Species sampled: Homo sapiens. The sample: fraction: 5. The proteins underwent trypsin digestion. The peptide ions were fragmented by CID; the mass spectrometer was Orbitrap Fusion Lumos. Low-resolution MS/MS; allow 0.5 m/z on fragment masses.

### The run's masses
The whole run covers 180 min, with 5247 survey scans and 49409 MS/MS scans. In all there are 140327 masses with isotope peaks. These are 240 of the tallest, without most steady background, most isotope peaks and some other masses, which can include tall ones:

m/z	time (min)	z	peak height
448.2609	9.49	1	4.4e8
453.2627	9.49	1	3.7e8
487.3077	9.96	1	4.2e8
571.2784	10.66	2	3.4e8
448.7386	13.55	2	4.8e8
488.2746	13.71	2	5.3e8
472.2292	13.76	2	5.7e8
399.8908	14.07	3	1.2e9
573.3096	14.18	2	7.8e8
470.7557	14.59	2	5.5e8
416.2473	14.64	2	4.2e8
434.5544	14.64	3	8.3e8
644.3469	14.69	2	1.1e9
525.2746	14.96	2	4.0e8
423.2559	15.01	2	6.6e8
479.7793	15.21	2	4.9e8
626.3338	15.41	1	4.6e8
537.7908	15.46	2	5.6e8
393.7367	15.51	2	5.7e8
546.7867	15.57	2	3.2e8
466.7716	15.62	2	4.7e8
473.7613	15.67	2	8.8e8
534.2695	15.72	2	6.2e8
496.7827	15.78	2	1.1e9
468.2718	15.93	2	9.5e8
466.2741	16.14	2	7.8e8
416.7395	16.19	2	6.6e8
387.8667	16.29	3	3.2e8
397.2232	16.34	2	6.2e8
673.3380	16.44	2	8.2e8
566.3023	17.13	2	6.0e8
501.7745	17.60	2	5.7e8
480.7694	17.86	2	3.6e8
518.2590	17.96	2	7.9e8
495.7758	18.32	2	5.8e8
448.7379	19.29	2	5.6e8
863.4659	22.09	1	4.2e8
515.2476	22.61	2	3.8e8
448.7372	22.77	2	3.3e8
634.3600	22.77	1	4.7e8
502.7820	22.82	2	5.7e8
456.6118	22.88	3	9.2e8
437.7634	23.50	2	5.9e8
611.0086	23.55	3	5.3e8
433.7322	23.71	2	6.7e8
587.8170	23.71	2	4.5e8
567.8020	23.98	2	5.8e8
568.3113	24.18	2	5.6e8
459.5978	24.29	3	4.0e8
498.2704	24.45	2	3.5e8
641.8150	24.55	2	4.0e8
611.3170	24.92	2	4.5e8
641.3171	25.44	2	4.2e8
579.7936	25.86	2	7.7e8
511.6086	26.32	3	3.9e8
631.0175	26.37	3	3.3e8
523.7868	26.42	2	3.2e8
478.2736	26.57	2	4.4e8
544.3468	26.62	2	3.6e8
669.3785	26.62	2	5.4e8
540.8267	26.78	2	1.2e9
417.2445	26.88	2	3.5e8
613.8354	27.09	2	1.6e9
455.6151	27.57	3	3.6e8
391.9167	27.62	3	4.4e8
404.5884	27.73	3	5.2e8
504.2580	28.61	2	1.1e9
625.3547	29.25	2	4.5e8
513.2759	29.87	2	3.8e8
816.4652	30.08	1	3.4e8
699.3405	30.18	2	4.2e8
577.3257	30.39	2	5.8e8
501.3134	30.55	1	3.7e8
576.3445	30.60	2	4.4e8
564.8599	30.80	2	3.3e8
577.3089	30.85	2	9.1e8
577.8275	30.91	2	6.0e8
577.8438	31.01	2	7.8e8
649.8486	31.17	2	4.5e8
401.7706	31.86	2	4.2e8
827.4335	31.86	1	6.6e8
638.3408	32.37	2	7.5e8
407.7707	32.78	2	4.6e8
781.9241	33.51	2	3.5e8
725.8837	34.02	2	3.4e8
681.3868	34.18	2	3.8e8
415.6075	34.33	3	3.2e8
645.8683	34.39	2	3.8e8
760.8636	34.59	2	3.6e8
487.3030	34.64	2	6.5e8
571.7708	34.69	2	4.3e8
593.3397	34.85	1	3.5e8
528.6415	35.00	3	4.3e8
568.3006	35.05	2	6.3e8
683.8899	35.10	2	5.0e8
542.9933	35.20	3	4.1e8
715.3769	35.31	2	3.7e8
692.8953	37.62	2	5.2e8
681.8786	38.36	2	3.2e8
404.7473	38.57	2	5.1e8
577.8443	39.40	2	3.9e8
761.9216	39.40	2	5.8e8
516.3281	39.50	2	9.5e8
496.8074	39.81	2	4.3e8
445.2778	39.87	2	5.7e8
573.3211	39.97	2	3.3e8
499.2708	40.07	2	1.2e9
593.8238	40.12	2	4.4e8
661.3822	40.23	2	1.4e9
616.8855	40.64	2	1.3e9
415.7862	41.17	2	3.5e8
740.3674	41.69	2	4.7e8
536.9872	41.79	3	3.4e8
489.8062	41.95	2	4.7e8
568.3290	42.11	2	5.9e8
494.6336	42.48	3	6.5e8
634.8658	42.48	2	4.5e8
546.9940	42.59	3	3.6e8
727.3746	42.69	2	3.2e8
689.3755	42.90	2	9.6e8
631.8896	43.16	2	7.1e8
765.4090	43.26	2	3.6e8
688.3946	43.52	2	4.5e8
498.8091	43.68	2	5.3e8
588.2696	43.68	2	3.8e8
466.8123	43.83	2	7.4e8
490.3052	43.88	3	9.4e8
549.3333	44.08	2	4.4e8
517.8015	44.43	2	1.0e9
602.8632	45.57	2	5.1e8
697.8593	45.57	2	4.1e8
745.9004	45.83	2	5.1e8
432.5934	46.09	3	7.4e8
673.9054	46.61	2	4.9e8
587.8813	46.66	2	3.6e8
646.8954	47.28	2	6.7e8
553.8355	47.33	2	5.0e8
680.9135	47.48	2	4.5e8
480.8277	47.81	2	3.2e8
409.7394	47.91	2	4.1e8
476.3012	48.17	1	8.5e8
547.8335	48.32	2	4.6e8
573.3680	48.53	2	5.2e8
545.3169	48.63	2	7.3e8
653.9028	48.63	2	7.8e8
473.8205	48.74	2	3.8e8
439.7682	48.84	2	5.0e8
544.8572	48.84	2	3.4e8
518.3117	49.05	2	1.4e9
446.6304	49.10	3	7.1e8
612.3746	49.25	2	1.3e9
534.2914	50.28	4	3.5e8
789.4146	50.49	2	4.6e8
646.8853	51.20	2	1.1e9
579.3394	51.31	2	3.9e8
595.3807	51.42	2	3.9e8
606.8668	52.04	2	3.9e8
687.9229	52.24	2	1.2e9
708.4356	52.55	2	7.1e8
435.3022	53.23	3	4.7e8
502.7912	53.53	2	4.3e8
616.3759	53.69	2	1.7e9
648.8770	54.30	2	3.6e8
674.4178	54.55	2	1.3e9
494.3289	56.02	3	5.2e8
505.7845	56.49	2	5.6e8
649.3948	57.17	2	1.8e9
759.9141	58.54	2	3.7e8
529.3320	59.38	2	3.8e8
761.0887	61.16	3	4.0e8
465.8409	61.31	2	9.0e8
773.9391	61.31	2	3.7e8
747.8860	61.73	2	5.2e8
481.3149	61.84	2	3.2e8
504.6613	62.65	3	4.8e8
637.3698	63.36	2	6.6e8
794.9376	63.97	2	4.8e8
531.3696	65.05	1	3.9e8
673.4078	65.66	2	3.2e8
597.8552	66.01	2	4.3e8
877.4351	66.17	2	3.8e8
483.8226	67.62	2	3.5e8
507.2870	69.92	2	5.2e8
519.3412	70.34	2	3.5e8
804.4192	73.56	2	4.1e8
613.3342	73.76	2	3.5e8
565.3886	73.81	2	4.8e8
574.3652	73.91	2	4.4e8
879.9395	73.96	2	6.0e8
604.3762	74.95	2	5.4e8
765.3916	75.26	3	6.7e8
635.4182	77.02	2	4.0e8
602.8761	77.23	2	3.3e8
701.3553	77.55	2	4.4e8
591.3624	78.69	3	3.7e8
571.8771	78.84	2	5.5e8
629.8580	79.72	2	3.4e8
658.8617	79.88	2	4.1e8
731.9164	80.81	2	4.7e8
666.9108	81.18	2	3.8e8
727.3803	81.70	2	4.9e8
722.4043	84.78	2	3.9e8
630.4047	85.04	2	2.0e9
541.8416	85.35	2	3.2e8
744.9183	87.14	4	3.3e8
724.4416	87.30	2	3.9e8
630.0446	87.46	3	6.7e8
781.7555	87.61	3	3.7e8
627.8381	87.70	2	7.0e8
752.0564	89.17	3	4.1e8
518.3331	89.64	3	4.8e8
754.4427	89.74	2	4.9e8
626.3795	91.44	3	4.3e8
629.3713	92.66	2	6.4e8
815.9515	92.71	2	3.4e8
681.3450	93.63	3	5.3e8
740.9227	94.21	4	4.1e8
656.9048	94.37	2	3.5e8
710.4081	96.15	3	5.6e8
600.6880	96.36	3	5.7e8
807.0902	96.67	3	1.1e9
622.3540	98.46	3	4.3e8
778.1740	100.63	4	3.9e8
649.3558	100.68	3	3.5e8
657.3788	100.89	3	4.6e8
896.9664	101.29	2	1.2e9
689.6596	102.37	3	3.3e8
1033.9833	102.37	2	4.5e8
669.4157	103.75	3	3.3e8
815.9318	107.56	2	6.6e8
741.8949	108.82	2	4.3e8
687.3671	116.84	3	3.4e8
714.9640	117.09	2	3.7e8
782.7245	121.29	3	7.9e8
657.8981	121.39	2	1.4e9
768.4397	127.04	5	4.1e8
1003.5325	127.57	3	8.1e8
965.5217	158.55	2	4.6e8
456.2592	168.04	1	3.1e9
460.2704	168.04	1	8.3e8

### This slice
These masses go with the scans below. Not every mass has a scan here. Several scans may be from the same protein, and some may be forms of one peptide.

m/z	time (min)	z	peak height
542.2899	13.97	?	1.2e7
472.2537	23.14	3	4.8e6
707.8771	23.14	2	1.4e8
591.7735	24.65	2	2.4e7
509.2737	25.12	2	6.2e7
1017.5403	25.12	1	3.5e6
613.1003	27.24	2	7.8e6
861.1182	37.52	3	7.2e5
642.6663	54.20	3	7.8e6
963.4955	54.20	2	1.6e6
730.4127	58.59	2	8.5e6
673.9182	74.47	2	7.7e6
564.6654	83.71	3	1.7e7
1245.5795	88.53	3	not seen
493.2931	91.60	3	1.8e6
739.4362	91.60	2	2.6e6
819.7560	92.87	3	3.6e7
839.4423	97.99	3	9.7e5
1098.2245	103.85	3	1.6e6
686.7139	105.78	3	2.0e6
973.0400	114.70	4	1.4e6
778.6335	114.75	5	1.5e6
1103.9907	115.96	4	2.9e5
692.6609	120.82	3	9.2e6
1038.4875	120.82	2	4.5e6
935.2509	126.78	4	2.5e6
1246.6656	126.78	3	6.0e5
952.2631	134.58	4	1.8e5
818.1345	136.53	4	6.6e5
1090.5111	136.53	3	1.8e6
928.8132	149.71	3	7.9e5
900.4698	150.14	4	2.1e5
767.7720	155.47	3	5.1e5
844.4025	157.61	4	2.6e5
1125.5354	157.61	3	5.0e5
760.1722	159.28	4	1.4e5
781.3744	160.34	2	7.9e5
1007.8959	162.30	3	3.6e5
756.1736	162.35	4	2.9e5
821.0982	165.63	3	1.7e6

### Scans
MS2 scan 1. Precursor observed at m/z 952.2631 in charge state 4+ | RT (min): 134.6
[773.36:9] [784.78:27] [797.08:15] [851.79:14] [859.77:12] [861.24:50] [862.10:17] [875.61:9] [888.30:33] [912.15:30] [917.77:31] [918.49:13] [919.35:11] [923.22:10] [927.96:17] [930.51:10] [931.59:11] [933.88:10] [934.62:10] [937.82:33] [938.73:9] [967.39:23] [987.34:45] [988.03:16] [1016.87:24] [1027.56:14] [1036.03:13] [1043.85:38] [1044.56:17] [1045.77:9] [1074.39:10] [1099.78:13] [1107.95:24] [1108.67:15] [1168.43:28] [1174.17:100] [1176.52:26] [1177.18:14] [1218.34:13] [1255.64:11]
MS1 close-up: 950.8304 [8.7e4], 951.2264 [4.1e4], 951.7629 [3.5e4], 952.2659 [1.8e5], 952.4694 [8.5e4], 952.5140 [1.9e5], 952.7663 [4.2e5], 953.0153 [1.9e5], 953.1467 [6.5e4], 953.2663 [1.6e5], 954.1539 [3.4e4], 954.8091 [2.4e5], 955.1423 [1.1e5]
Best match: (tmt)-VLQQEAEIDSIHQLVVGATENIK(tmt)EGNEDIR - fairly high
Protein: Syntaxin-18 (STX18, Q9P2W9)
Identified fragments: 888.30 y14²⁺, 937.82 y15²⁺, 987.34 y16²⁺, 1043.85 y17²⁺, 1107.95 y18²⁺, 1176.52 y19²⁺, 1027.56 b7, 1255.64 b9, 797.08 b12²⁺, 861.24 b13²⁺, 917.77 b14²⁺, 967.39 b15²⁺, 1016.87 b16²⁺

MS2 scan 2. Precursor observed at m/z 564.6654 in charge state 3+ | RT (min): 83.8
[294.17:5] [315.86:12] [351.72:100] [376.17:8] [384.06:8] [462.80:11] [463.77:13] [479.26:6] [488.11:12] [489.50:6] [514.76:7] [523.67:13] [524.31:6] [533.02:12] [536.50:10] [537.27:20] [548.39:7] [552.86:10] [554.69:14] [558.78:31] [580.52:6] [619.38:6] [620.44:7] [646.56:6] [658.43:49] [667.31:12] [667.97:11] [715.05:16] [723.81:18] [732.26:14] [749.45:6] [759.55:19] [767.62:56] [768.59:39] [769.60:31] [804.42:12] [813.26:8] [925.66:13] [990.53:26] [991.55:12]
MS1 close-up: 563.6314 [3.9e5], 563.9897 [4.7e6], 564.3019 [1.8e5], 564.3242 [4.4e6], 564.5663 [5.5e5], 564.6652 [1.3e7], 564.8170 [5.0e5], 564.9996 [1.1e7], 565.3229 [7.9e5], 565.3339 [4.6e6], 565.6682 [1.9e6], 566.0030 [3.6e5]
Best match: (tmt)-K(tmt)DWSALSSLAR - high
Protein: Ladinin-1 (LAD1, O00515)
Identified fragments: 646.56 y6, 804.42 y8, 990.53 y9, 294.17 b1²⁺, 351.72 b2²⁺, 488.11 b4²⁺, 523.67 b5²⁺, 580.52 b6²⁺, 667.31 b8²⁺, 723.81 b9²⁺, 759.55 b10²⁺, 514.76 b5-H2O²⁺, 658.43 b8-H2O²⁺, 715.05 b9-H2O²⁺, 558.78 parent-H2O³⁺, 991.55 y9 13C

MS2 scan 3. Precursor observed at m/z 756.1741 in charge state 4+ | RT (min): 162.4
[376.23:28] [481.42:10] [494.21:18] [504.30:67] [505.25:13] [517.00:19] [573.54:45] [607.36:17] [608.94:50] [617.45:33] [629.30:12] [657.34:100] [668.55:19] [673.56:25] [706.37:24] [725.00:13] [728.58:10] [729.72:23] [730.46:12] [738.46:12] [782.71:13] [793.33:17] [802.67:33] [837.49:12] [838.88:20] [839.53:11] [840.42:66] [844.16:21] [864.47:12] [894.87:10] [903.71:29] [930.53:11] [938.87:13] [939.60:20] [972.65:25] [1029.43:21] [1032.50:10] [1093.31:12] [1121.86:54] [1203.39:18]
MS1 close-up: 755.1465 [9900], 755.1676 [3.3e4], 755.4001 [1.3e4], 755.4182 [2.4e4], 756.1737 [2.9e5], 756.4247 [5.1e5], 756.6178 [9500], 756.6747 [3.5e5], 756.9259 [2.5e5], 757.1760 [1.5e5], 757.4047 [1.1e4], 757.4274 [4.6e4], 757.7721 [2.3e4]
Best match: (tmt)-MFVVTGPALAEIDLQELQGYLQK(tmt) - high
Protein: Anaphase-promoting complex subunit 2 (ANAPC2, Q9UJX6)
Identified fragments: 376.23 y1, 504.30 y2, 617.45 y3, 837.49 y5, 668.55 y9²⁺, 725.00 y10²⁺, 782.71 y11²⁺, 838.88 y12²⁺, 903.71 y13²⁺, 938.87 y14²⁺, 607.36 b3, 706.37 b4, 864.47 b6, 481.42 b7²⁺, 1032.50 b8, 573.54 b9²⁺, 608.94 b10²⁺, 673.56 b11²⁺, 844.16 b14²⁺, 972.65 b16²⁺, 1093.31 b18²⁺, 1121.86 b19²⁺, 1203.39 b20²⁺, 505.25 y2 13C

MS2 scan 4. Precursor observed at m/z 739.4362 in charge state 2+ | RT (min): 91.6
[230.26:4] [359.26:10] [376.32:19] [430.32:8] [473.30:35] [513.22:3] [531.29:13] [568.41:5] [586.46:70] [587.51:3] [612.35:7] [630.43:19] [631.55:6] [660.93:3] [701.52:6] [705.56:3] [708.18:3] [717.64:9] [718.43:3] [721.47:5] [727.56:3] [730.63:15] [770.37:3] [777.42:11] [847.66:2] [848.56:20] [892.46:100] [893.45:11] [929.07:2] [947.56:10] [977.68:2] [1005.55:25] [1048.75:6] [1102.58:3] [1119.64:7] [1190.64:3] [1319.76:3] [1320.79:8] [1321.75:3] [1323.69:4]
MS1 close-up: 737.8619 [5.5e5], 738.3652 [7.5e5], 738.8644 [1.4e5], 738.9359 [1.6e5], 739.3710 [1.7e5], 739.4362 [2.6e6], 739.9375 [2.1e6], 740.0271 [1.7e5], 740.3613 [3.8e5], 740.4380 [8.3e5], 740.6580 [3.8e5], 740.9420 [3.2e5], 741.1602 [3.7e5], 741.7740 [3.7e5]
Best match: (tmt)-EATVFDLPK(tmt) - high
Protein: Fidgetin-like protein 1 (FIGNL1, Q6PIW4)
Identified fragments: 376.32 y1, 473.30 y2, 586.46 y3, 701.52 y4, 848.56 y5, 947.56 y6, 1048.75 y7, 1119.64 y8, 359.26 b1, 430.32 b2, 531.29 b3, 630.43 b4, 777.42 b5, 892.46 b6, 1005.55 b7, 568.41 y3-H2O, 513.22 b3-H2O, 612.35 b4-H2O, 977.68 a7, 730.63 parent-H2O²⁺, 587.51 y3 13C, 631.55 b4 13C, 893.45 b6 13C

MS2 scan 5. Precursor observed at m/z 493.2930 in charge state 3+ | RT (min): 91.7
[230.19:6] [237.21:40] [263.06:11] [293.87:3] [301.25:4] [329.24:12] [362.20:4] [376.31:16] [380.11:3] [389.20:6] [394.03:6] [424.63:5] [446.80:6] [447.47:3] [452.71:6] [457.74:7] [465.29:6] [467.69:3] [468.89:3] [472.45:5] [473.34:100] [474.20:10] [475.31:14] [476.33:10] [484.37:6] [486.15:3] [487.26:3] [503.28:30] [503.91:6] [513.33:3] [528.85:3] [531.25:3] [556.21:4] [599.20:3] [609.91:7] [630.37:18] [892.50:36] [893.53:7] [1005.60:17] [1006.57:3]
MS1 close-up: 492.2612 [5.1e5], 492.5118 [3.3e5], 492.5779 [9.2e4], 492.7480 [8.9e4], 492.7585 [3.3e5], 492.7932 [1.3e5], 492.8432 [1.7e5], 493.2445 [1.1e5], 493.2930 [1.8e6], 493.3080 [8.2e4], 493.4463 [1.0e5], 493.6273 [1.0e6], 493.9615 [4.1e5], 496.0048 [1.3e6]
The same neutral mass as scan 4, at another charge and at about the same time. Shared peaks include that scan's b3, b4, b6, b7, y1 and y2.
Best match: (tmt)-EATVFDLPK(tmt) - high
Protein: Fidgetin-like protein 1 (FIGNL1, Q6PIW4)
Identified fragments: 376.31 y1, 473.34 y2, 237.21 y2²⁺, 293.87 y3²⁺, 531.25 b3, 630.37 b4, 389.20 b5²⁺, 892.50 b6, 446.80 b6²⁺, 1005.60 b7, 465.29 y6-H2O²⁺, 513.33 b3-H2O, 503.28 b7²⁺ or a3, 474.20 y2 13C, 893.53 b6 13C, 1006.57 b7 13C

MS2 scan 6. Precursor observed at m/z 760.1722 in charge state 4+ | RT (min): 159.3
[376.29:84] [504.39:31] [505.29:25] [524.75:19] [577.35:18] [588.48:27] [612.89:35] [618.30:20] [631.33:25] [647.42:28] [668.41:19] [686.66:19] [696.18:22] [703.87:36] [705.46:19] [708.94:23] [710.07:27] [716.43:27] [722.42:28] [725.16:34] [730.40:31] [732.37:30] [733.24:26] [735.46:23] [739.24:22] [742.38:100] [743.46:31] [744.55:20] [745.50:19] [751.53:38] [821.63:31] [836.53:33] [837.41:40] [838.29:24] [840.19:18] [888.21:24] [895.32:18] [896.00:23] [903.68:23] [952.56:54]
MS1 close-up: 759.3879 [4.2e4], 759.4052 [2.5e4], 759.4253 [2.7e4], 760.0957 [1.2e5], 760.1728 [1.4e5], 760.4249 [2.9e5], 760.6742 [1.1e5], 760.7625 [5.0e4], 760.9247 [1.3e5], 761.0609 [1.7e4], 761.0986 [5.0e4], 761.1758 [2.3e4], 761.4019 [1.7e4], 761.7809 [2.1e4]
Relative to scan 3, the neutral mass is about 15.99 Da heavier. The peaks in common include that scan's y1, y2, y5, y9²⁺, y10²⁺ and y13²⁺. Shifted by that mass: scan 3's b4 to 722.42.
Best match: (tmt)-M(ox)FVVTGPALAEIDLQELQGYLQK(tmt) - fairly high
Protein: Anaphase-promoting complex subunit 2 (ANAPC2, Q9UJX6)
Identified fragments: 376.29 y1, 504.39 y2, 837.41 y5, 668.41 y9²⁺, 725.16 y10²⁺, 903.68 y13²⁺, 722.42 b4, 838.29 y5 13C

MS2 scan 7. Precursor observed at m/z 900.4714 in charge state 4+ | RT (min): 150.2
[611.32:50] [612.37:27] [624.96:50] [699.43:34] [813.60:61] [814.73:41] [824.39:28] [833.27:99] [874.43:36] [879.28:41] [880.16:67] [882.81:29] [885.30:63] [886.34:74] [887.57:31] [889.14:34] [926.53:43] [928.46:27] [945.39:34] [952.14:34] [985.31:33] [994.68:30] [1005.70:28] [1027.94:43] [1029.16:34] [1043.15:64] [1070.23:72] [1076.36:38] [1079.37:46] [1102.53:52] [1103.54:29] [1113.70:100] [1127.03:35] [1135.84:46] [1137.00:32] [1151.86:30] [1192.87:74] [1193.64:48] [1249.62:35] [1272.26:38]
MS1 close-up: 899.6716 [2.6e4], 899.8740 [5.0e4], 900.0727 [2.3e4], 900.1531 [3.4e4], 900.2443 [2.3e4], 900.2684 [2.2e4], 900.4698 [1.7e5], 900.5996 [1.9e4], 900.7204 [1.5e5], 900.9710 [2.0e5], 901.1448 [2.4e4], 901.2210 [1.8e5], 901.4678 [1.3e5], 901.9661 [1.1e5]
Best match: (tmt)-QLIDNILEESDIDRDGTINLSEFQHVISR - high
Protein: Calcium and integrin-binding protein 1 (CIB1, Q99828)
Identified fragments: 611.32 y5, 886.34 y7, 1102.53 y9, 624.96 y16³⁺, 1151.86 y20²⁺, 1005.70 y26³⁺, 699.43 b4, 926.53 b6, 1135.84 b18²⁺, 1192.87 b19²⁺, 1249.62 b20²⁺, 928.46 y16-NH3²⁺, 1103.54 y9 13C

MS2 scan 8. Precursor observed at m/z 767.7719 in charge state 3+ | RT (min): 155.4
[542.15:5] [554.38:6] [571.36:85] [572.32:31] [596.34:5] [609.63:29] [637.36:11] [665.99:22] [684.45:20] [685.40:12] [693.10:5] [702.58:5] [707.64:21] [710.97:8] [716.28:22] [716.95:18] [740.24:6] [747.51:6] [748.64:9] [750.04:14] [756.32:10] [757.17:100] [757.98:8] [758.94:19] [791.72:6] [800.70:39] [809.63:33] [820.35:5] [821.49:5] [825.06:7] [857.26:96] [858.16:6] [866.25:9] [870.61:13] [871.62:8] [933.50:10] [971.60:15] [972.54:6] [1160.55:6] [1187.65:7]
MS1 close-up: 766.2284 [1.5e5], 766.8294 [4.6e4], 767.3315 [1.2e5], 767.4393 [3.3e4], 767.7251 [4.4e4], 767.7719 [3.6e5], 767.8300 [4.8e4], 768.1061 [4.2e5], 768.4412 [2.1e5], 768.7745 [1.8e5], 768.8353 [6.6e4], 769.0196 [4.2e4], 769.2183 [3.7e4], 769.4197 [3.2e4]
Best match: (tmt)-ALN(deam)AGYILNGLTVSIPGLER - low; or (tmt)-ALNAGYILN(deam)GLTVSIPGLER - very low
These differ only in where the modification sits.
Protein: Coatomer subunit gamma-1 (COPG1, Q9Y678)
Identified fragments (top candidate): 571.36 y5, 684.45 y6, 870.61 y8, 971.60 y9, 820.35 b6, 933.50 b7, 1160.55 b9, 609.63 b10²⁺, 665.99 b11²⁺, 716.28 b12²⁺, 809.63 b14²⁺, 866.25 b15²⁺, 554.38 y5-NH3, 707.64 b12-H2O²⁺, 757.17 b13-H2O²⁺, 800.70 b14-H2O²⁺, 857.26 b15-H2O²⁺, 572.32 y5 13C, 871.62 y8 13C, 972.54 y9 13C

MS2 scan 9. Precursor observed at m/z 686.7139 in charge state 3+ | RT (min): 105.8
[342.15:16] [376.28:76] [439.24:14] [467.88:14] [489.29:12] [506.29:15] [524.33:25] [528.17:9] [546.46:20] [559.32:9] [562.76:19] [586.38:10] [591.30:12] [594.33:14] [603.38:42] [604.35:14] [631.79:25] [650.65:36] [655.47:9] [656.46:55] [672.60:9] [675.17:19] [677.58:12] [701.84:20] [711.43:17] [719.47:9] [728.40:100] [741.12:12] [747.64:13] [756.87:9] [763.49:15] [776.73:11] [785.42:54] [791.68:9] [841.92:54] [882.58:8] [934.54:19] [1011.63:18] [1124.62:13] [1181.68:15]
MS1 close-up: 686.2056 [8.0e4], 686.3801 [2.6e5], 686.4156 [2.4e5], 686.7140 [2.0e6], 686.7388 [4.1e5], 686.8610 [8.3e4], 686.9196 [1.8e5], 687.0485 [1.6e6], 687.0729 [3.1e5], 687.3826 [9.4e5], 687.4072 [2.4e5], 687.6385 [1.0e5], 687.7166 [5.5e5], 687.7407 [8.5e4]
Best match: (tmt)-LEALPEELGNC(cam)GGLK(tmt) - high
Protein: Volume-regulated anion channel subunit LRRC8E (LRRC8E, Q6NSJ5)
Identified fragments: 376.28 y1, 489.29 y2, 546.46 y3, 603.38 y4, 763.49 y5, 439.24 y6²⁺, 934.54 y7, 467.88 y7²⁺, 524.33 y8²⁺, 701.84 y11²⁺, 656.46 b4, 882.58 b6, 1011.63 b7, 506.29 b7²⁺, 1124.62 b8, 562.76 b8²⁺, 1181.68 b9, 591.30 b9²⁺, 728.40 b11²⁺, 756.87 b12²⁺, 785.42 b13²⁺, 841.92 b14²⁺, 586.38 y4-NH3, 719.47 b11-H2O²⁺, 604.35 y4 13C

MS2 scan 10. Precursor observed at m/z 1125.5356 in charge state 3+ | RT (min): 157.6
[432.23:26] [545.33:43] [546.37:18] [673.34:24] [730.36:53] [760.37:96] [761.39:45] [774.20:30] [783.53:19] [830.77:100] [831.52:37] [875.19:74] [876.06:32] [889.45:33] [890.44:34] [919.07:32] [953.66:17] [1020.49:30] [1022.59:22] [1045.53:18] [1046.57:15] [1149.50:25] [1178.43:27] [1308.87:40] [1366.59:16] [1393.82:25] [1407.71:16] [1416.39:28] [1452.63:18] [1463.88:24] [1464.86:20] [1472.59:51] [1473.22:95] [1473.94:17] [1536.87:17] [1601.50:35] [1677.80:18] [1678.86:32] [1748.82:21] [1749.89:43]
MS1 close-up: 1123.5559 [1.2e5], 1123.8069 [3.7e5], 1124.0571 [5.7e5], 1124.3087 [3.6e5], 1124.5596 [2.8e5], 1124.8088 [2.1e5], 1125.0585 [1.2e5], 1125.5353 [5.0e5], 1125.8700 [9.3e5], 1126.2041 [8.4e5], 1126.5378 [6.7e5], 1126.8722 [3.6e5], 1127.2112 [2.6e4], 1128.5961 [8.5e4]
Best match: (tmt)-GEGQEPAFSFLATLASSSSEEMESQLQER - fairly high
Protein: E3 ubiquitin-protein ligase BRE1A (RNF20, Q5VTR2)
Identified fragments: 432.23 y3, 545.33 y4, 673.34 y5, 760.37 y6, 889.45 y7, 1020.49 y8, 1149.50 y9, 1452.63 y12, 730.36 b5, 1045.53 b8, 1677.80 b14, 1748.82 b15, 875.19 b15²⁺, 1178.43 b21²⁺, 1472.59 b26²⁺, 1463.88 b12 or b26-NH3²⁺, 546.37 y4 13C, 761.39 y6 13C, 1046.57 b8 13C

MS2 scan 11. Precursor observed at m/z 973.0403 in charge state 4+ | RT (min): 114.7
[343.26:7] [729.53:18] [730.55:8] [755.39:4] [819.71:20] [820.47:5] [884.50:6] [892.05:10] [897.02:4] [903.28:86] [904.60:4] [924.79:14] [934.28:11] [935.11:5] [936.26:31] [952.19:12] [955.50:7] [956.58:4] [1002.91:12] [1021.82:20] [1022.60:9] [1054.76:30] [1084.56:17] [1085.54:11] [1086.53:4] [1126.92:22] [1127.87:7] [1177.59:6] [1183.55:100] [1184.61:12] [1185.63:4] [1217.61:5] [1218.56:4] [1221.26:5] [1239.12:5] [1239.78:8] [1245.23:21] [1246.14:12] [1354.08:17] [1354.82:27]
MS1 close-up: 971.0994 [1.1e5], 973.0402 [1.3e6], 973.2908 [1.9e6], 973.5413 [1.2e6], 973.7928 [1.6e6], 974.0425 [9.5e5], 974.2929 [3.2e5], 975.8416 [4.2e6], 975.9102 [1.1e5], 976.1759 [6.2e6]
Best match: (tmt)-LPSVEEAEVPK(tmt)PLPPASK(tmt)DEDEDIQSILR - fairly high
Protein: Ladinin-1 (LAD1, O00515)
Identified fragments: 729.53 y6, 1217.61 y10, 1126.92 y18²⁺, 1354.08 y20²⁺, 903.28 y20³⁺, 936.26 y21³⁺, 1002.91 y23³⁺, 343.26 b1, 755.39 b5, 884.50 b6, 1084.56 b8, 1183.55 b9, 819.71 b11²⁺, 924.79 y14²⁺ or b13²⁺, 1021.82 b15²⁺ or y16²⁺, 730.55 y6 13C, 1085.54 b8 13C, 1184.61 b9 13C, 1218.56 y10 13C

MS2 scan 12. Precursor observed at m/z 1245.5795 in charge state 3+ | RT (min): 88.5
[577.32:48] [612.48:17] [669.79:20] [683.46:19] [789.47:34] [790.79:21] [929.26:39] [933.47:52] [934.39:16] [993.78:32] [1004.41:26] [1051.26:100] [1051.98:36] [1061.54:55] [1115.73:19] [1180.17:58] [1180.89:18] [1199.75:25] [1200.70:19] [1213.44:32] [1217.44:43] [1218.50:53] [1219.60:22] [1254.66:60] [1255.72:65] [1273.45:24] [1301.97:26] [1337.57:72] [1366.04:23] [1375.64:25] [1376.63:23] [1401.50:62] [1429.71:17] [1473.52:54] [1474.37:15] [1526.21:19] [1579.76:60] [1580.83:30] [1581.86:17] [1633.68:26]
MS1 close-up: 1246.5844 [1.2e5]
Best match: (tmt)-RILAPGEEENLEFEEDEEEGGAGAGSPDSFPAR with an M+1 precursor - fairly high; or (tmt)-RILAPGEEEN(deam)LEFEEDEEEGGAGAGSPDSFPAR - very low
The 1 Da shift has two readings: isotope or deamidation.
Protein: Axin interactor, dorsalization-associated protein (AIDA, Q96BJ3)
Identified fragments (top candidate): 577.32 y5, 789.47 y7, 933.47 y9, 1061.54 y11, 1375.64 y15, 1633.68 y17, 1255.72 y24²⁺, 1526.21 y29²⁺, 612.48 b3, 683.46 b4, 669.79 b10²⁺, 929.26 b14²⁺, 993.78 b15²⁺, 1051.26 b16²⁺, 1115.73 b17²⁺, 1180.17 b18²⁺, 1273.45 b20²⁺, 1301.97 b21²⁺, 1337.57 b22²⁺, 1366.04 b23²⁺, 1401.50 b24²⁺, 1429.71 b25²⁺, 1473.52 b26²⁺, 1004.41 y10 or y20²⁺, 934.39 y9 13C, 1376.63 y15 13C

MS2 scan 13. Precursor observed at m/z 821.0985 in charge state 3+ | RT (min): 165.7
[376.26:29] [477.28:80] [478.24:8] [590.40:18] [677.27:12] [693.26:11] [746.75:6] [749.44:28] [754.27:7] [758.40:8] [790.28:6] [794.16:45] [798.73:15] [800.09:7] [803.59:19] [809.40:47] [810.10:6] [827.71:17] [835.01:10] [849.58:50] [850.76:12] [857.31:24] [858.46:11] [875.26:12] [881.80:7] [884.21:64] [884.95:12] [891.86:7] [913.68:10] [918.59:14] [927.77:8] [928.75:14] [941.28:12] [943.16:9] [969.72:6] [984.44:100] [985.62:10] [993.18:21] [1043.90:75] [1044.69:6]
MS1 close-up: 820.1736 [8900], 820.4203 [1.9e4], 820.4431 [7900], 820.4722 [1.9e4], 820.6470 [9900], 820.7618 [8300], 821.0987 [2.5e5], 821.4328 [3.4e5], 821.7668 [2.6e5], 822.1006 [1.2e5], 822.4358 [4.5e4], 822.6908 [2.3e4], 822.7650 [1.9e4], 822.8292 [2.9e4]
Best match: (tmt)-EM(ox)SC(triox)IAEDVIIVTSSLTK(tmt) - very low
Protein: Coatomer subunit gamma-1 (COPG1, Q9Y678), if the peptide is right
Identified fragments: 376.26 y1, 477.28 y2, 590.40 y3, 677.27 y4, 857.31 b5, 693.26 b10²⁺, 749.44 b11²⁺, 798.73 b12²⁺, 849.58 b13²⁺, 993.18 b16²⁺, 1043.90 b17²⁺, 758.40 y12-H2O²⁺, 794.16 y13-H2O²⁺, 969.72 y16-H2O²⁺, 884.21 b14-H2O²⁺, 858.46 b5 13C

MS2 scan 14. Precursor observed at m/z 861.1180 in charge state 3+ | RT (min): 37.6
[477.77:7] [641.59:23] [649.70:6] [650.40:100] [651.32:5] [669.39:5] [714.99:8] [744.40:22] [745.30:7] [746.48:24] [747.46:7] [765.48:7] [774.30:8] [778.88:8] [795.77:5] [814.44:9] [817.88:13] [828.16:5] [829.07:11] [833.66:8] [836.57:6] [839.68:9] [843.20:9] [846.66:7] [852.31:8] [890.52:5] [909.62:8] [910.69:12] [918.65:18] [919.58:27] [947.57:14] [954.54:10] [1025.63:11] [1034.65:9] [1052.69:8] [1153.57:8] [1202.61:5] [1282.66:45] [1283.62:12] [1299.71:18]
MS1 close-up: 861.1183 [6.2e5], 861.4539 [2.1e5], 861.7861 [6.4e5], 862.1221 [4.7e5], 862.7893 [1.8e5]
Best match: RATASEQPLAQEPPASGGSPATTK(tmt) - high
Protein: Ladinin-1 (LAD1, O00515)
Identified fragments: 746.48 y5, 833.66 y6, 890.52 y7, 947.57 y8, 1034.65 y9, 1202.61 y11, 1299.71 y12, 650.40 y12²⁺, 714.99 y13²⁺, 778.88 y14²⁺, 814.44 y15²⁺, 919.58 y17²⁺, 744.40 b7, 954.54 b9, 477.77 b9²⁺, 1025.63 b10, 1153.57 b11, 1282.66 b12, 774.30 b15²⁺, 817.88 b16²⁺, 846.66 b17²⁺, 918.65 b19²⁺, 910.69 y17-H2O²⁺, 765.48 b15-H2O²⁺, 909.62 b19-H2O²⁺, 641.59 y12-H2O²⁺ or b12²⁺, 745.30 b7 13C, 747.46 y5 13C, 1283.62 b12 13C

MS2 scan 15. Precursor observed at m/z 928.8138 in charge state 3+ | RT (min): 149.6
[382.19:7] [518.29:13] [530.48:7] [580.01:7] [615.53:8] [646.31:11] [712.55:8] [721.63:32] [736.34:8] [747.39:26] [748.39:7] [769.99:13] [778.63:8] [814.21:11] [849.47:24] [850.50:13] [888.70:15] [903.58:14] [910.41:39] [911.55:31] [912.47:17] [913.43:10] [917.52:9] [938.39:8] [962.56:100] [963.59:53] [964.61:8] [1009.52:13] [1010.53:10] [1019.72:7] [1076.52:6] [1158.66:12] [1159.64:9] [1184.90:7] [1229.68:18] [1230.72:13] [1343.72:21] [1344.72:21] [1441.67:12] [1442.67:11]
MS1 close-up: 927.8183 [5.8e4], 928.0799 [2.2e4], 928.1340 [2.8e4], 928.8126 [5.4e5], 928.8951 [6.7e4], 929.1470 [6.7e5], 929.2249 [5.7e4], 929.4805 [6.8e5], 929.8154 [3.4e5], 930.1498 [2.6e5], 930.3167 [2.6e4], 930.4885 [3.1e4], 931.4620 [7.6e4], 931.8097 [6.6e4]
Best match: (tmt)-MDIFLLPVANPDGYVYTQTQNR - high
Protein: Carboxypeptidase A4 (CPA4, Q9UI42)
Identified fragments: 518.29 y4, 646.31 y5, 747.39 y6, 910.41 y7, 1009.52 y8, 1441.67 y12, 721.63 y12²⁺, 814.21 y14²⁺, 736.34 b4, 849.47 b5, 962.56 b6, 530.48 b7²⁺, 1158.66 b8, 580.01 b8²⁺, 1343.72 b10, 888.70 b14²⁺, 938.39 b15²⁺, 1019.72 b16²⁺, 1184.90 b19²⁺, 615.53 y10²⁺ or b9²⁺, 778.63 b12²⁺ or y13²⁺, 1229.68 b9 or y10, 748.39 y6 13C, 850.50 b5 13C, 963.59 b6 13C, 1010.53 y8 13C, 1159.64 b8 13C, 1344.72 b10 13C, 1442.67 y12 13C

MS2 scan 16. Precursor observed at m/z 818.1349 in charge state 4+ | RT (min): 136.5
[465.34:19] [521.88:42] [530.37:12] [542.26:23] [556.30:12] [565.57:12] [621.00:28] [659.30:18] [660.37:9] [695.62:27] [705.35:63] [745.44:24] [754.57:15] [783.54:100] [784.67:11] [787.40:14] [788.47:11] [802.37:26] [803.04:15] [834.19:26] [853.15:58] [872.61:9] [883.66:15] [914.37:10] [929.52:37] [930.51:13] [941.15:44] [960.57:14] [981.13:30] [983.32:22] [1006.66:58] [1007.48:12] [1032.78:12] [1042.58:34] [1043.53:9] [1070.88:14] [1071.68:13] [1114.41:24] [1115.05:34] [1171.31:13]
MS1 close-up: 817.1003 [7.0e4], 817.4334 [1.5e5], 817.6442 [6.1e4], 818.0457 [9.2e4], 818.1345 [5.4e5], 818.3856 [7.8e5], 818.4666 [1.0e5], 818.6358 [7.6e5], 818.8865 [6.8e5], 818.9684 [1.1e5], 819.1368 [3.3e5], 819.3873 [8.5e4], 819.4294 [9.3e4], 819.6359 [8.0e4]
Best match: (tmt)-QEEEALLSEMDVTGQAFEDMQEQNIR - high
Protein: E3 ubiquitin-protein ligase BRE1A (RNF20, Q5VTR2)
Identified fragments: 530.37 y4, 659.30 y5, 787.40 y6, 783.54 y13²⁺, 834.19 y14²⁺, 883.66 y15²⁺, 941.15 y16²⁺, 1006.66 y17²⁺, 1070.88 y18²⁺, 1114.41 y19²⁺, 1171.31 y20²⁺, 745.44 b4, 929.52 b6, 1042.58 b7, 521.88 b7²⁺, 853.15 b13²⁺, 981.13 b16²⁺, 872.61 b14-H2O²⁺, 660.37 y5 13C, 930.51 b6 13C, 1043.53 b7 13C

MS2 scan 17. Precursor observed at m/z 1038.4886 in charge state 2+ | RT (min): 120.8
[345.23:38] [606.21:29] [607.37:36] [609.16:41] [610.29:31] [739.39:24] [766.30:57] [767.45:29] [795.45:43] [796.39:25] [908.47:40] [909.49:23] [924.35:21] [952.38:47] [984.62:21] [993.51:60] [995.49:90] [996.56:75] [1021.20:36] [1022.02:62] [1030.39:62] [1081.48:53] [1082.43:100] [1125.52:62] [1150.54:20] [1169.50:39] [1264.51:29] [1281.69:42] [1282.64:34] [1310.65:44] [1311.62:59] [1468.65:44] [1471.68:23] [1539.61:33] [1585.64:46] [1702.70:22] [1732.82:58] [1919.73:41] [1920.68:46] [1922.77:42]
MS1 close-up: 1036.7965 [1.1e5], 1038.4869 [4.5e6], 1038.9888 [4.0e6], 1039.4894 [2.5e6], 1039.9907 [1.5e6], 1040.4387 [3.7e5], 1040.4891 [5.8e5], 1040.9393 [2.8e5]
Best match: (tmt)-DFNC(cam)WESLGEAYLSR - high
Protein: Superkiller complex protein 3 (SKIC3, Q6PGP7)
Identified fragments: 609.16 y5, 795.45 y7, 908.47 y8, 995.49 y9, 1310.65 y11, 345.23 b1, 606.21 b3, 766.30 b4, 952.38 b5, 1081.48 b6, 1281.69 b8, 1150.54 b7-H2O, 1264.51 b8-NH3, 924.35 a5, 767.45 b4 13C, 796.39 y7 13C, 909.49 y8 13C, 1282.64 b8 13C

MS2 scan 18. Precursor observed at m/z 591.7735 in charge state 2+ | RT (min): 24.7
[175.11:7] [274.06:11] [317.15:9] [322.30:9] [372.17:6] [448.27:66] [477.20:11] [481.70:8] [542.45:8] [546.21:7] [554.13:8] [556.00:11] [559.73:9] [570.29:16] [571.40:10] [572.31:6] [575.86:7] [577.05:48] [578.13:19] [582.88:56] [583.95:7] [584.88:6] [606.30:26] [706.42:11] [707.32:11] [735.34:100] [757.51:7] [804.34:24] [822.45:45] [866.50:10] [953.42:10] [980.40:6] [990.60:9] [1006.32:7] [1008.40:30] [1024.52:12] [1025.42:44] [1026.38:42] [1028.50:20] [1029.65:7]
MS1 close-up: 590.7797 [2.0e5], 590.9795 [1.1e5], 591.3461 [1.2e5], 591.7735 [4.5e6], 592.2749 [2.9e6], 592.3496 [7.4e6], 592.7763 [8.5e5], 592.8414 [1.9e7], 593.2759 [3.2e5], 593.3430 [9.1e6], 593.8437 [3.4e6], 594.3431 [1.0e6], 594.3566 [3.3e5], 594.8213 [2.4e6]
Best match: (tmt)-SC(cam)EESWR - high
Protein: Kinesin-like protein KIF1C (KIF1C, O43896)
Identified fragments: 175.11 y1, 448.27 y3, 577.05 y4, 706.42 y5, 866.50 y6, 317.15 b1, 477.20 b2, 606.30 b3, 735.34 b4, 822.45 b5, 1008.40 b6, 804.34 b5-H2O, 990.60 b6-H2O, 707.32 a4, 980.40 a6, 582.88 parent-H2O²⁺, 578.13 y4 13C

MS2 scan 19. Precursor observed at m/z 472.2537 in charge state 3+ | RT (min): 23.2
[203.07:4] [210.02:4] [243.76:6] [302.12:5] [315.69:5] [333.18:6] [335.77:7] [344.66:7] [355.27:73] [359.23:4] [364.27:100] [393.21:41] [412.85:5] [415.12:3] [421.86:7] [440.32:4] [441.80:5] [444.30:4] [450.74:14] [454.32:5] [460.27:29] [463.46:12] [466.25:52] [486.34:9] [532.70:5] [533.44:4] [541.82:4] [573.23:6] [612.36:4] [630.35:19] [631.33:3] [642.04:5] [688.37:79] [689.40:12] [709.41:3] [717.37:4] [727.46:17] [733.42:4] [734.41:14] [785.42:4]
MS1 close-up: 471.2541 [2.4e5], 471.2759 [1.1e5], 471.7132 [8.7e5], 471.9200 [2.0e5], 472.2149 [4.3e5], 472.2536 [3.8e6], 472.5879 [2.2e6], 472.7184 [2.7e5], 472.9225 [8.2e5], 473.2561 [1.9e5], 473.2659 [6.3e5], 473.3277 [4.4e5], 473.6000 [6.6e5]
Best match: (tmt)-QGASDPPTVASR - high
Protein: Ladinin-1 (LAD1, O00515)
Identified fragments: 333.18 y3, 630.35 y6, 315.69 y6²⁺, 727.46 y7, 364.27 y7²⁺, 421.86 y8²⁺, 486.34 b3, 688.37 b5, 785.42 b6, 393.21 b6²⁺, 441.80 b7²⁺, 541.82 b9²⁺, 709.41 y7-H2O, 355.27 y7-H2O²⁺, 466.25 parent-H2O³⁺, 631.33 y6 13C, 689.40 b5 13C

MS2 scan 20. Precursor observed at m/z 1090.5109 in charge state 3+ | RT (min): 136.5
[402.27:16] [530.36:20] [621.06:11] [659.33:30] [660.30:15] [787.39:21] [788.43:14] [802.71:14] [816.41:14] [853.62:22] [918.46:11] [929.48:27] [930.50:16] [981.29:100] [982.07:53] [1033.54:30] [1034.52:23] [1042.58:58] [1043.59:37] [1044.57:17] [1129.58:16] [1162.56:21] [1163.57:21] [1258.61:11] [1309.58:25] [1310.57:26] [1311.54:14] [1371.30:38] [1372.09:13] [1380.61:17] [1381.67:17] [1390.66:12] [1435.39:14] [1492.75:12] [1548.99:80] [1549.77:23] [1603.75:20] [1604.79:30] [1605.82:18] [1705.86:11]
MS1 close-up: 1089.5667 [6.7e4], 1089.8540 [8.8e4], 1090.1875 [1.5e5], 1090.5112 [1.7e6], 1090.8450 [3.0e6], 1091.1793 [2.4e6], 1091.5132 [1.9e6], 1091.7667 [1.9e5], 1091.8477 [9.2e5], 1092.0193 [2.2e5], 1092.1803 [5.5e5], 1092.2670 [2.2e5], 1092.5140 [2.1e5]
The same neutral mass as scan 16, at another charge and at about the same time. Recurring here: that scan's b6, b7, b16²⁺, y4, y5 and y6.
Best match: (tmt)-QEEEALLSEMDVTGQAFEDMQEQNIR - high
Protein: E3 ubiquitin-protein ligase BRE1A (RNF20, Q5VTR2)
Identified fragments: 402.27 y3, 530.36 y4, 659.33 y5, 787.39 y6, 918.46 y7, 1033.54 y8, 1162.56 y9, 1309.58 y10, 1380.61 y11, 816.41 b5, 929.48 b6, 1042.58 b7, 1129.58 b8, 1258.61 b9, 1603.75 b12, 981.29 b16²⁺, 660.30 y5 13C, 930.50 b6 13C, 1034.52 y8 13C, 1043.59 b7 13C, 1381.67 y11 13C

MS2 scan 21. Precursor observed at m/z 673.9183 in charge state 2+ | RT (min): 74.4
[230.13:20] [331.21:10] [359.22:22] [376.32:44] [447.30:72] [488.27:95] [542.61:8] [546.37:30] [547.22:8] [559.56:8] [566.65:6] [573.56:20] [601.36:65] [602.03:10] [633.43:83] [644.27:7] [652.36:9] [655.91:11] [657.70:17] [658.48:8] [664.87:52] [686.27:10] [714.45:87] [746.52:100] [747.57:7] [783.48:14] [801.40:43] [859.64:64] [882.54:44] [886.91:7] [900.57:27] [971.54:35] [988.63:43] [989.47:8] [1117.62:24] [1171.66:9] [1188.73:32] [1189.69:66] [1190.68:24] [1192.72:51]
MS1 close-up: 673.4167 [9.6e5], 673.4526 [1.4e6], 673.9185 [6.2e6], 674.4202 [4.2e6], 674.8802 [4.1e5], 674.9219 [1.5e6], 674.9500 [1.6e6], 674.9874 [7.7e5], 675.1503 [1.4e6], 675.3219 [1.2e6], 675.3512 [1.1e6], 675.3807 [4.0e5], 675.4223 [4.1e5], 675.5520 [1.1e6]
Best match: (tmt)-EEILSVAK(tmt) - high
Protein: Lymphoid-specific helicase (HELLS, Q9NRZ9)
Identified fragments: 376.32 y1, 447.30 y2, 546.37 y3, 633.43 y4, 746.52 y5, 859.64 y6, 988.63 y7, 359.22 b1, 488.27 b2, 601.36 b3, 714.45 b4, 801.40 b5, 900.57 b6, 971.54 b7, 783.48 b5-H2O, 882.54 b6-H2O, 331.21 a1, 664.87 parent-H2O²⁺, 547.22 y3 13C, 747.57 y5 13C, 989.47 y7 13C

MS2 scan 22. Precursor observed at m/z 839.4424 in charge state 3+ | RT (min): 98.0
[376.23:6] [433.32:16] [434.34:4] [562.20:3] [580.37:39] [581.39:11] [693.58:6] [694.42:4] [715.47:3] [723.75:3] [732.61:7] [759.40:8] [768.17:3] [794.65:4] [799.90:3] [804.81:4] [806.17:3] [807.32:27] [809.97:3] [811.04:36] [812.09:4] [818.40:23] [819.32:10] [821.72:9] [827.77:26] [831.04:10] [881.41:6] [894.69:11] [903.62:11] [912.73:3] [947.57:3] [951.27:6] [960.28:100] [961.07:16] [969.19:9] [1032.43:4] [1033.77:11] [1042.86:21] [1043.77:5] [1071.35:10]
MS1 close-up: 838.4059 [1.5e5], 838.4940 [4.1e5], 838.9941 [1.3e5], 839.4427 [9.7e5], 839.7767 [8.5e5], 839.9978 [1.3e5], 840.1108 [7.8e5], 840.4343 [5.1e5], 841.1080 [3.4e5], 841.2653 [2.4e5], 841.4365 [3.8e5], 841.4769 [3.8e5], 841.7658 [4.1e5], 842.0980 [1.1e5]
Best match: (tmt)-GTLSDSEIETNSATSTIFGK(tmt) - fairly high
Protein: MAP kinase-activating death domain protein (MADD, Q8WXG6)
Identified fragments: 376.23 y1, 433.32 y2, 580.37 y3, 693.58 y4, 881.41 y6, 799.90 y13²⁺, 1032.43 b8, 818.40 b14²⁺, 969.19 b17²⁺, 1042.86 b18²⁺, 1071.35 b19²⁺, 903.62 b16-H2O²⁺, 960.28 b17-H2O²⁺, 1033.77 b18-H2O²⁺, 434.34 y2 13C, 581.39 y3 13C

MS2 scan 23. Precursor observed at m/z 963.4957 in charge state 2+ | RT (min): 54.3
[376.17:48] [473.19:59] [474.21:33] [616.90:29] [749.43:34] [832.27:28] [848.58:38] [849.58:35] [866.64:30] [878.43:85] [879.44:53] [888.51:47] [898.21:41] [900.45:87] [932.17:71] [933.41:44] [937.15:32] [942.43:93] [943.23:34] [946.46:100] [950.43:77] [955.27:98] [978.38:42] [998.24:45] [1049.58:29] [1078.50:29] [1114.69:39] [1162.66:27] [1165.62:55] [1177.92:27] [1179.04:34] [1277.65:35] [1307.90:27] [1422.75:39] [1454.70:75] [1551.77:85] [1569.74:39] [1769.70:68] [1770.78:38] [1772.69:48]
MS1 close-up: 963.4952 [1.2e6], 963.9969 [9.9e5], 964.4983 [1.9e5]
Best match: (tmt)-QDFEEVTTQNEK(tmt) - high
Protein: E3 ubiquitin-protein ligase BRE1A (RNF20, Q5VTR2)
Identified fragments: 376.17 y1, 848.58 y5, 1177.92 y8, 473.19 b2, 749.43 b4, 878.43 b5, 1078.50 b7, 1307.90 b9, 1162.66 b8-NH3, 955.27 parent-NH3²⁺, 879.44 b5 13C

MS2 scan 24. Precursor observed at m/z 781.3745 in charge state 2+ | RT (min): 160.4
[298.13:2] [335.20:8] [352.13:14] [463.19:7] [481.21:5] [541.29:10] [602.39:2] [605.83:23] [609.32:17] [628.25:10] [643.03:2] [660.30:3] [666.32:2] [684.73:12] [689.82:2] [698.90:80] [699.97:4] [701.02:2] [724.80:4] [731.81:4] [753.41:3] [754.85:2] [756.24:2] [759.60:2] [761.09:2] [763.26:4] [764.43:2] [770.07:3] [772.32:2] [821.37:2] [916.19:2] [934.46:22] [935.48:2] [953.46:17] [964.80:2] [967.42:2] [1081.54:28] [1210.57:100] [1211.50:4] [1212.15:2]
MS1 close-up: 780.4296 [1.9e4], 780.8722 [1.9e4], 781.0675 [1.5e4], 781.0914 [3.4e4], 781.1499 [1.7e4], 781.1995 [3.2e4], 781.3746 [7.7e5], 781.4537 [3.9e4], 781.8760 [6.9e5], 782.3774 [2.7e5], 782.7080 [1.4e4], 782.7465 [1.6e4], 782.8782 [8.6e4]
Best match: (tmt)-SEYPDLFEWF - high
Protein: Protein disulfide isomerase CRELD2 (CRELD2, Q6UXH1)
Identified fragments: 352.13 y2, 481.21 y3, 628.25 y4, 953.46 y7, 609.32 b3, 821.37 b5, 934.46 b6, 1081.54 b7, 1210.57 b8, 335.20 y2-NH3, 463.19 y3-H2O, 772.32 parent-H2O²⁺, 1211.50 b8 13C

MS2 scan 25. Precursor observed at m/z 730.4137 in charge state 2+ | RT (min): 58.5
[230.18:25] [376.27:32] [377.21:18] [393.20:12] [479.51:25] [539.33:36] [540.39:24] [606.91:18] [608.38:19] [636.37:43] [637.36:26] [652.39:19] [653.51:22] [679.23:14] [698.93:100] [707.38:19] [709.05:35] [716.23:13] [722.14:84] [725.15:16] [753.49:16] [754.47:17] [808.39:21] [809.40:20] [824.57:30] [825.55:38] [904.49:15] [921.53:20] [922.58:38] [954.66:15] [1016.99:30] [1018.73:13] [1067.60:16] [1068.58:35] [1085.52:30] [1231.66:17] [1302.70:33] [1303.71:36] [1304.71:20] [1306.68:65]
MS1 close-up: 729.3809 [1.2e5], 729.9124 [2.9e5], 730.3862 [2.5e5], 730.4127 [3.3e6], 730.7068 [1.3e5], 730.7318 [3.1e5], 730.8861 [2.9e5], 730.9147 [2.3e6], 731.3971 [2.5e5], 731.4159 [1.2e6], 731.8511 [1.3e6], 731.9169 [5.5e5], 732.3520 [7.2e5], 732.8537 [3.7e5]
Best match: (tmt)-YNEATLYK(tmt) - high
Protein: tRNA endonuclease ANKZF1 (ANKZF1, Q9H8Y5)
Identified fragments: 376.27 y1, 539.33 y2, 652.39 y3, 753.49 y4, 824.57 y5, 1067.60 y7, 393.20 b1, 636.37 b3, 707.38 b4, 808.39 b5, 921.53 b6, 904.49 b6-NH3, 608.38 a3

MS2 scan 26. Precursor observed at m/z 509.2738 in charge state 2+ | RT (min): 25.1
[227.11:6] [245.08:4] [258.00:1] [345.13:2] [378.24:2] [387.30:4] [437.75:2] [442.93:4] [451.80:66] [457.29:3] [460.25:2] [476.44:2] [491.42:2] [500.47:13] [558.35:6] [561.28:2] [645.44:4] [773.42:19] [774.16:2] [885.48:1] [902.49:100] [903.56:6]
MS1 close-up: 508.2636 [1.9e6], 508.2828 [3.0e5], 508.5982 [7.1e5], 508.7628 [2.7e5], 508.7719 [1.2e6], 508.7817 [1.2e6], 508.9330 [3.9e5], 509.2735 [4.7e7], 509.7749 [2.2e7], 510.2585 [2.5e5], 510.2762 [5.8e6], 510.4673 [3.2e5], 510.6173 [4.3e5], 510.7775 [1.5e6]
Best match: (tmt)-QVTSQEP - high
Protein: Ubiquitin-conjugating enzyme E2 C (UBE2C, O00762)
Identified fragments: 245.08 y2, 460.25 y4, 457.29 b2, 558.35 b3, 645.44 b4, 773.42 b5, 902.49 b6, 227.11 y2-H2O, 885.48 b6-NH3, 500.47 parent-H2O²⁺, 903.56 b6 13C

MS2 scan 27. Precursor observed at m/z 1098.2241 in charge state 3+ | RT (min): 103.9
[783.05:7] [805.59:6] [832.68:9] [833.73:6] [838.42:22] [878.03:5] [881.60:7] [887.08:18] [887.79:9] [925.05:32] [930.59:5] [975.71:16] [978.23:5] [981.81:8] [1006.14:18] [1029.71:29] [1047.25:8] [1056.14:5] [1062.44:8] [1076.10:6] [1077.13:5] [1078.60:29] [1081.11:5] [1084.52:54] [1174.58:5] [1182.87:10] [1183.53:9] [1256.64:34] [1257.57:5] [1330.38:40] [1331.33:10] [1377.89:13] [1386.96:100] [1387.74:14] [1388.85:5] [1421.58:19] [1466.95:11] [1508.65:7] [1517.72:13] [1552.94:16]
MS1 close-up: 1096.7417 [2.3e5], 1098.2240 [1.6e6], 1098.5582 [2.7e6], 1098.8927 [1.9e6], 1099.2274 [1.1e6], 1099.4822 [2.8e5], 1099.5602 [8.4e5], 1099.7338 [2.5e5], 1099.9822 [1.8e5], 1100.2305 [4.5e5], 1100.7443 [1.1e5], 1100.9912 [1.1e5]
Best match: unidentified

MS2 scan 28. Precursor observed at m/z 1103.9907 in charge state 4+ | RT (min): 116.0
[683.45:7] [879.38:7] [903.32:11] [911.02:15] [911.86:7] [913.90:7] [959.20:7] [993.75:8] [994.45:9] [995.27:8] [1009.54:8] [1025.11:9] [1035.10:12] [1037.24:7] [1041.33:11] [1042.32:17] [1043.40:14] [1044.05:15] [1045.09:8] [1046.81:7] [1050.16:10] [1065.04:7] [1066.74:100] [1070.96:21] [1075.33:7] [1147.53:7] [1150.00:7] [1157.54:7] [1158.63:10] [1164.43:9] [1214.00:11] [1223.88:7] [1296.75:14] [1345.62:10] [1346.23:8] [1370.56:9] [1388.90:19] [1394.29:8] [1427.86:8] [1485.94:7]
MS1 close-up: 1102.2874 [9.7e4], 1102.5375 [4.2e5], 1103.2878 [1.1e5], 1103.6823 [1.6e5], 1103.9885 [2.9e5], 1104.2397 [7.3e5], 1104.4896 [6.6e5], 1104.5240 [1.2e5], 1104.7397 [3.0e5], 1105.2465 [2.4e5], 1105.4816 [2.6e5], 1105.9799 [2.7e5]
Best match: unidentified

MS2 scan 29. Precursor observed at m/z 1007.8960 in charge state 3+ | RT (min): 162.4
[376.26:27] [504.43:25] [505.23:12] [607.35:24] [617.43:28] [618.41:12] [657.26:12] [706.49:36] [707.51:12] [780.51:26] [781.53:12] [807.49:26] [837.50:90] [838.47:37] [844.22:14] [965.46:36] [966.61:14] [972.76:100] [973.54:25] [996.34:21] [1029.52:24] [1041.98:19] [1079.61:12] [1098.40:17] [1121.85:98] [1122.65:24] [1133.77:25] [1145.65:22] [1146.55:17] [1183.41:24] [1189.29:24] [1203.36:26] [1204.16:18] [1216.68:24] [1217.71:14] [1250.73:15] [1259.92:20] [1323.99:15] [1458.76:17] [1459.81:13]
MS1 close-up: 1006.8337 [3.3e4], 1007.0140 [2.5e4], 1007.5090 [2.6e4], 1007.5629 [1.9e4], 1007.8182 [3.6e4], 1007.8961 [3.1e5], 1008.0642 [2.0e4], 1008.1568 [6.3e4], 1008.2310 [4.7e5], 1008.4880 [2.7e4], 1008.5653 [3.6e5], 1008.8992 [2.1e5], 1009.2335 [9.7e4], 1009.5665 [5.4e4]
Same neutral mass as scan 3, at another charge and at about the same time. The peaks in common include that scan's b14²⁺, b16²⁺, b19²⁺, b20²⁺, y1, y2, y3 and y5.
Best match: (tmt)-MFVVTGPALAEIDLQELQGYLQK(tmt) - high
Protein: Anaphase-promoting complex subunit 2 (ANAPC2, Q9UJX6)
Identified fragments: 376.26 y1, 504.43 y2, 617.43 y3, 780.51 y4, 837.50 y5, 965.46 y6, 1079.61 y17²⁺, 607.35 b3, 706.49 b4, 807.49 b5, 1145.65 b9, 1216.68 b10, 1458.76 b12, 844.22 b14²⁺, 972.76 b16²⁺, 1029.52 b17²⁺, 1121.85 b19²⁺, 1203.36 b20²⁺, 1259.92 b21²⁺, 1323.99 b22²⁺, 1250.73 b21-H2O²⁺, 618.41 y3 13C, 707.51 b4 13C, 781.53 y4 13C, 838.47 y5 13C, 966.61 y6 13C, 1146.55 b9 13C, 1217.71 b10 13C, 1459.81 b12 13C

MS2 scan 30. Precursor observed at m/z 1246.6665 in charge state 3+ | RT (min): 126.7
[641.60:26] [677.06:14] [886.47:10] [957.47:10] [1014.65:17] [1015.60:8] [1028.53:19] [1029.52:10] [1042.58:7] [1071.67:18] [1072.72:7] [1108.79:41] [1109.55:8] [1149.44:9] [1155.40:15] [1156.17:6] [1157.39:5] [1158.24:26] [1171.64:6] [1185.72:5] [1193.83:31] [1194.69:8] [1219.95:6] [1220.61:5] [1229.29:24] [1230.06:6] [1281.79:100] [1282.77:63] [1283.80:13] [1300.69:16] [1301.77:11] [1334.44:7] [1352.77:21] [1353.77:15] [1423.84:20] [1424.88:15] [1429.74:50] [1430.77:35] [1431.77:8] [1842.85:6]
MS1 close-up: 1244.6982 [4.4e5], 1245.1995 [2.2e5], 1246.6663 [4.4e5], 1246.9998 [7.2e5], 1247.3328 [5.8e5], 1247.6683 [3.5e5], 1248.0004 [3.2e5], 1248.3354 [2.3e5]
Best match: (tmt)-TLLQQTQEEEPSTQSSQAVAAPLGPLLDEAK(tmt) - fairly high
Protein: tRNA endonuclease ANKZF1 (ANKZF1, Q9H8Y5)
Identified fragments: 1014.65 y7, 1071.67 y8, 1281.79 y10, 641.60 y10²⁺, 1352.77 y11, 677.06 y11²⁺, 1423.84 y12, 1155.40 y21²⁺, 1042.58 b7, 1171.64 b8, 1300.69 b9, 1429.74 b10, 1842.85 b14, 1108.79 b18²⁺, 1158.24 b19²⁺, 1193.83 b20²⁺, 1229.29 b21²⁺, 1334.44 b23²⁺, 886.47 a6, 1015.60 y7 13C, 1072.72 y8 13C, 1282.77 y10 13C, 1301.77 b9 13C, 1353.77 y11 13C, 1424.88 y12 13C, 1430.77 b10 13C

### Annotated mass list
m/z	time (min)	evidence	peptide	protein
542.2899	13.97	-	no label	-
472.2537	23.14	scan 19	(tmt)-QGASDPPTVASR	LAD1
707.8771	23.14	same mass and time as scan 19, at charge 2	(tmt)-QGASDPPTVASR	LAD1
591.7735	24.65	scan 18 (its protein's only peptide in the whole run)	(tmt)-SC(cam)EESWR	KIF1C (rests on one peptide)
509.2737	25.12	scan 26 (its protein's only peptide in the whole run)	(tmt)-QVTSQEP	UBE2C (rests on one peptide)
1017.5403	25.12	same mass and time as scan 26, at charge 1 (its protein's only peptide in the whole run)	(tmt)-QVTSQEP	UBE2C (rests on one peptide)
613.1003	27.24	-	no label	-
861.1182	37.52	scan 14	RATASEQPLAQEPPASGGSPATTK(tmt)	LAD1
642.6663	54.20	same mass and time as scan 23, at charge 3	(tmt)-QDFEEVTTQNEK(tmt)	RNF20
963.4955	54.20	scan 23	(tmt)-QDFEEVTTQNEK(tmt)	RNF20
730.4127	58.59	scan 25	(tmt)-YNEATLYK(tmt)	ANKZF1
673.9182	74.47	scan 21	(tmt)-EEILSVAK(tmt)	HELLS
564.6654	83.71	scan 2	(tmt)-K(tmt)DWSALSSLAR	LAD1
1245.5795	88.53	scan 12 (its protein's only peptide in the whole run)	(tmt)-RILAPGEEENLEFEEDEEEGGAGAGSPDSFPAR with an M+1 precursor	AIDA (rests on one peptide)
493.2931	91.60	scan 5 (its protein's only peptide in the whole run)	(tmt)-EATVFDLPK(tmt)	FIGNL1 (rests on one peptide)
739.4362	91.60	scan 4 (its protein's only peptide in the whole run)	(tmt)-EATVFDLPK(tmt)	FIGNL1 (rests on one peptide)
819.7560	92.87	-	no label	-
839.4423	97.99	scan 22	(tmt)-GTLSDSEIETNSATSTIFGK(tmt)	MADD
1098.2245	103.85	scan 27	no label	-
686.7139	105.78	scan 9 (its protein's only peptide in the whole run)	(tmt)-LEALPEELGNC(cam)GGLK(tmt)	LRRC8E (rests on one peptide)
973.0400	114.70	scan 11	(tmt)-LPSVEEAEVPK(tmt)PLPPASK(tmt)DEDEDIQSILR	LAD1
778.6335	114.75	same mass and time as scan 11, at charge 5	(tmt)-LPSVEEAEVPK(tmt)PLPPASK(tmt)DEDEDIQSILR	LAD1
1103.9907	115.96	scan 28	no label	-
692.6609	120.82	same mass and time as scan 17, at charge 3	(tmt)-DFNC(cam)WESLGEAYLSR	SKIC3
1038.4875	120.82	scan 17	(tmt)-DFNC(cam)WESLGEAYLSR	SKIC3
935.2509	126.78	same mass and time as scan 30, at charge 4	(tmt)-TLLQQTQEEEPSTQSSQAVAAPLGPLLDEAK(tmt)	ANKZF1
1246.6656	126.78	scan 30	(tmt)-TLLQQTQEEEPSTQSSQAVAAPLGPLLDEAK(tmt)	ANKZF1
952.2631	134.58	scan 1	(tmt)-VLQQEAEIDSIHQLVVGATENIK(tmt)EGNEDIR	STX18
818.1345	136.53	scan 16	(tmt)-QEEEALLSEMDVTGQAFEDMQEQNIR	RNF20
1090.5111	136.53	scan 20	(tmt)-QEEEALLSEMDVTGQAFEDMQEQNIR	RNF20
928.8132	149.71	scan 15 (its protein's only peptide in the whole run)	(tmt)-MDIFLLPVANPDGYVYTQTQNR	CPA4 (rests on one peptide)
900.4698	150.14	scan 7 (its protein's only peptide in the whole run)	(tmt)-QLIDNILEESDIDRDGTINLSEFQHVISR	CIB1 (rests on one peptide)
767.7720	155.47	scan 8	(tmt)-ALN(deam)AGYILNGLTVSIPGLER (site uncertain)	COPG1
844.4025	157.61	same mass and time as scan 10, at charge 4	(tmt)-GEGQEPAFSFLATLASSSSEEMESQLQER	RNF20
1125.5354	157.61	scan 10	(tmt)-GEGQEPAFSFLATLASSSSEEMESQLQER	RNF20
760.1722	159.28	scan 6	(tmt)-M(ox)FVVTGPALAEIDLQELQGYLQK(tmt)	ANAPC2
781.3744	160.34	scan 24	(tmt)-SEYPDLFEWF	CRELD2
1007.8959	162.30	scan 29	(tmt)-MFVVTGPALAEIDLQELQGYLQK(tmt)	ANAPC2
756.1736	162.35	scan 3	(tmt)-MFVVTGPALAEIDLQELQGYLQK(tmt)	ANAPC2
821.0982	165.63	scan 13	(tmt)-EM(ox)SC(triox)IAEDVIIVTSSLTK(tmt) (only a guess)	COPG1, if the peptide is right

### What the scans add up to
- Scans 2, 11, 14 and 19: 4 peptides of Ladinin-1 (LAD1, O00515). These scans cover residues 6-16, 62-90, 283-306 and 324-335 of its 517 residues.
- Scans 10, 16, 20 and 23: 3 peptides of E3 ubiquitin-protein ligase BRE1A (RNF20, Q5VTR2). These scans cover residues 149-177, 351-362 and 723-748 of its 975 residues.
- Scans 25 and 30: 2 peptides of tRNA endonuclease ANKZF1 (ANKZF1, Q9H8Y5). These scans cover residues 266-273 and 457-487 of its 726 residues.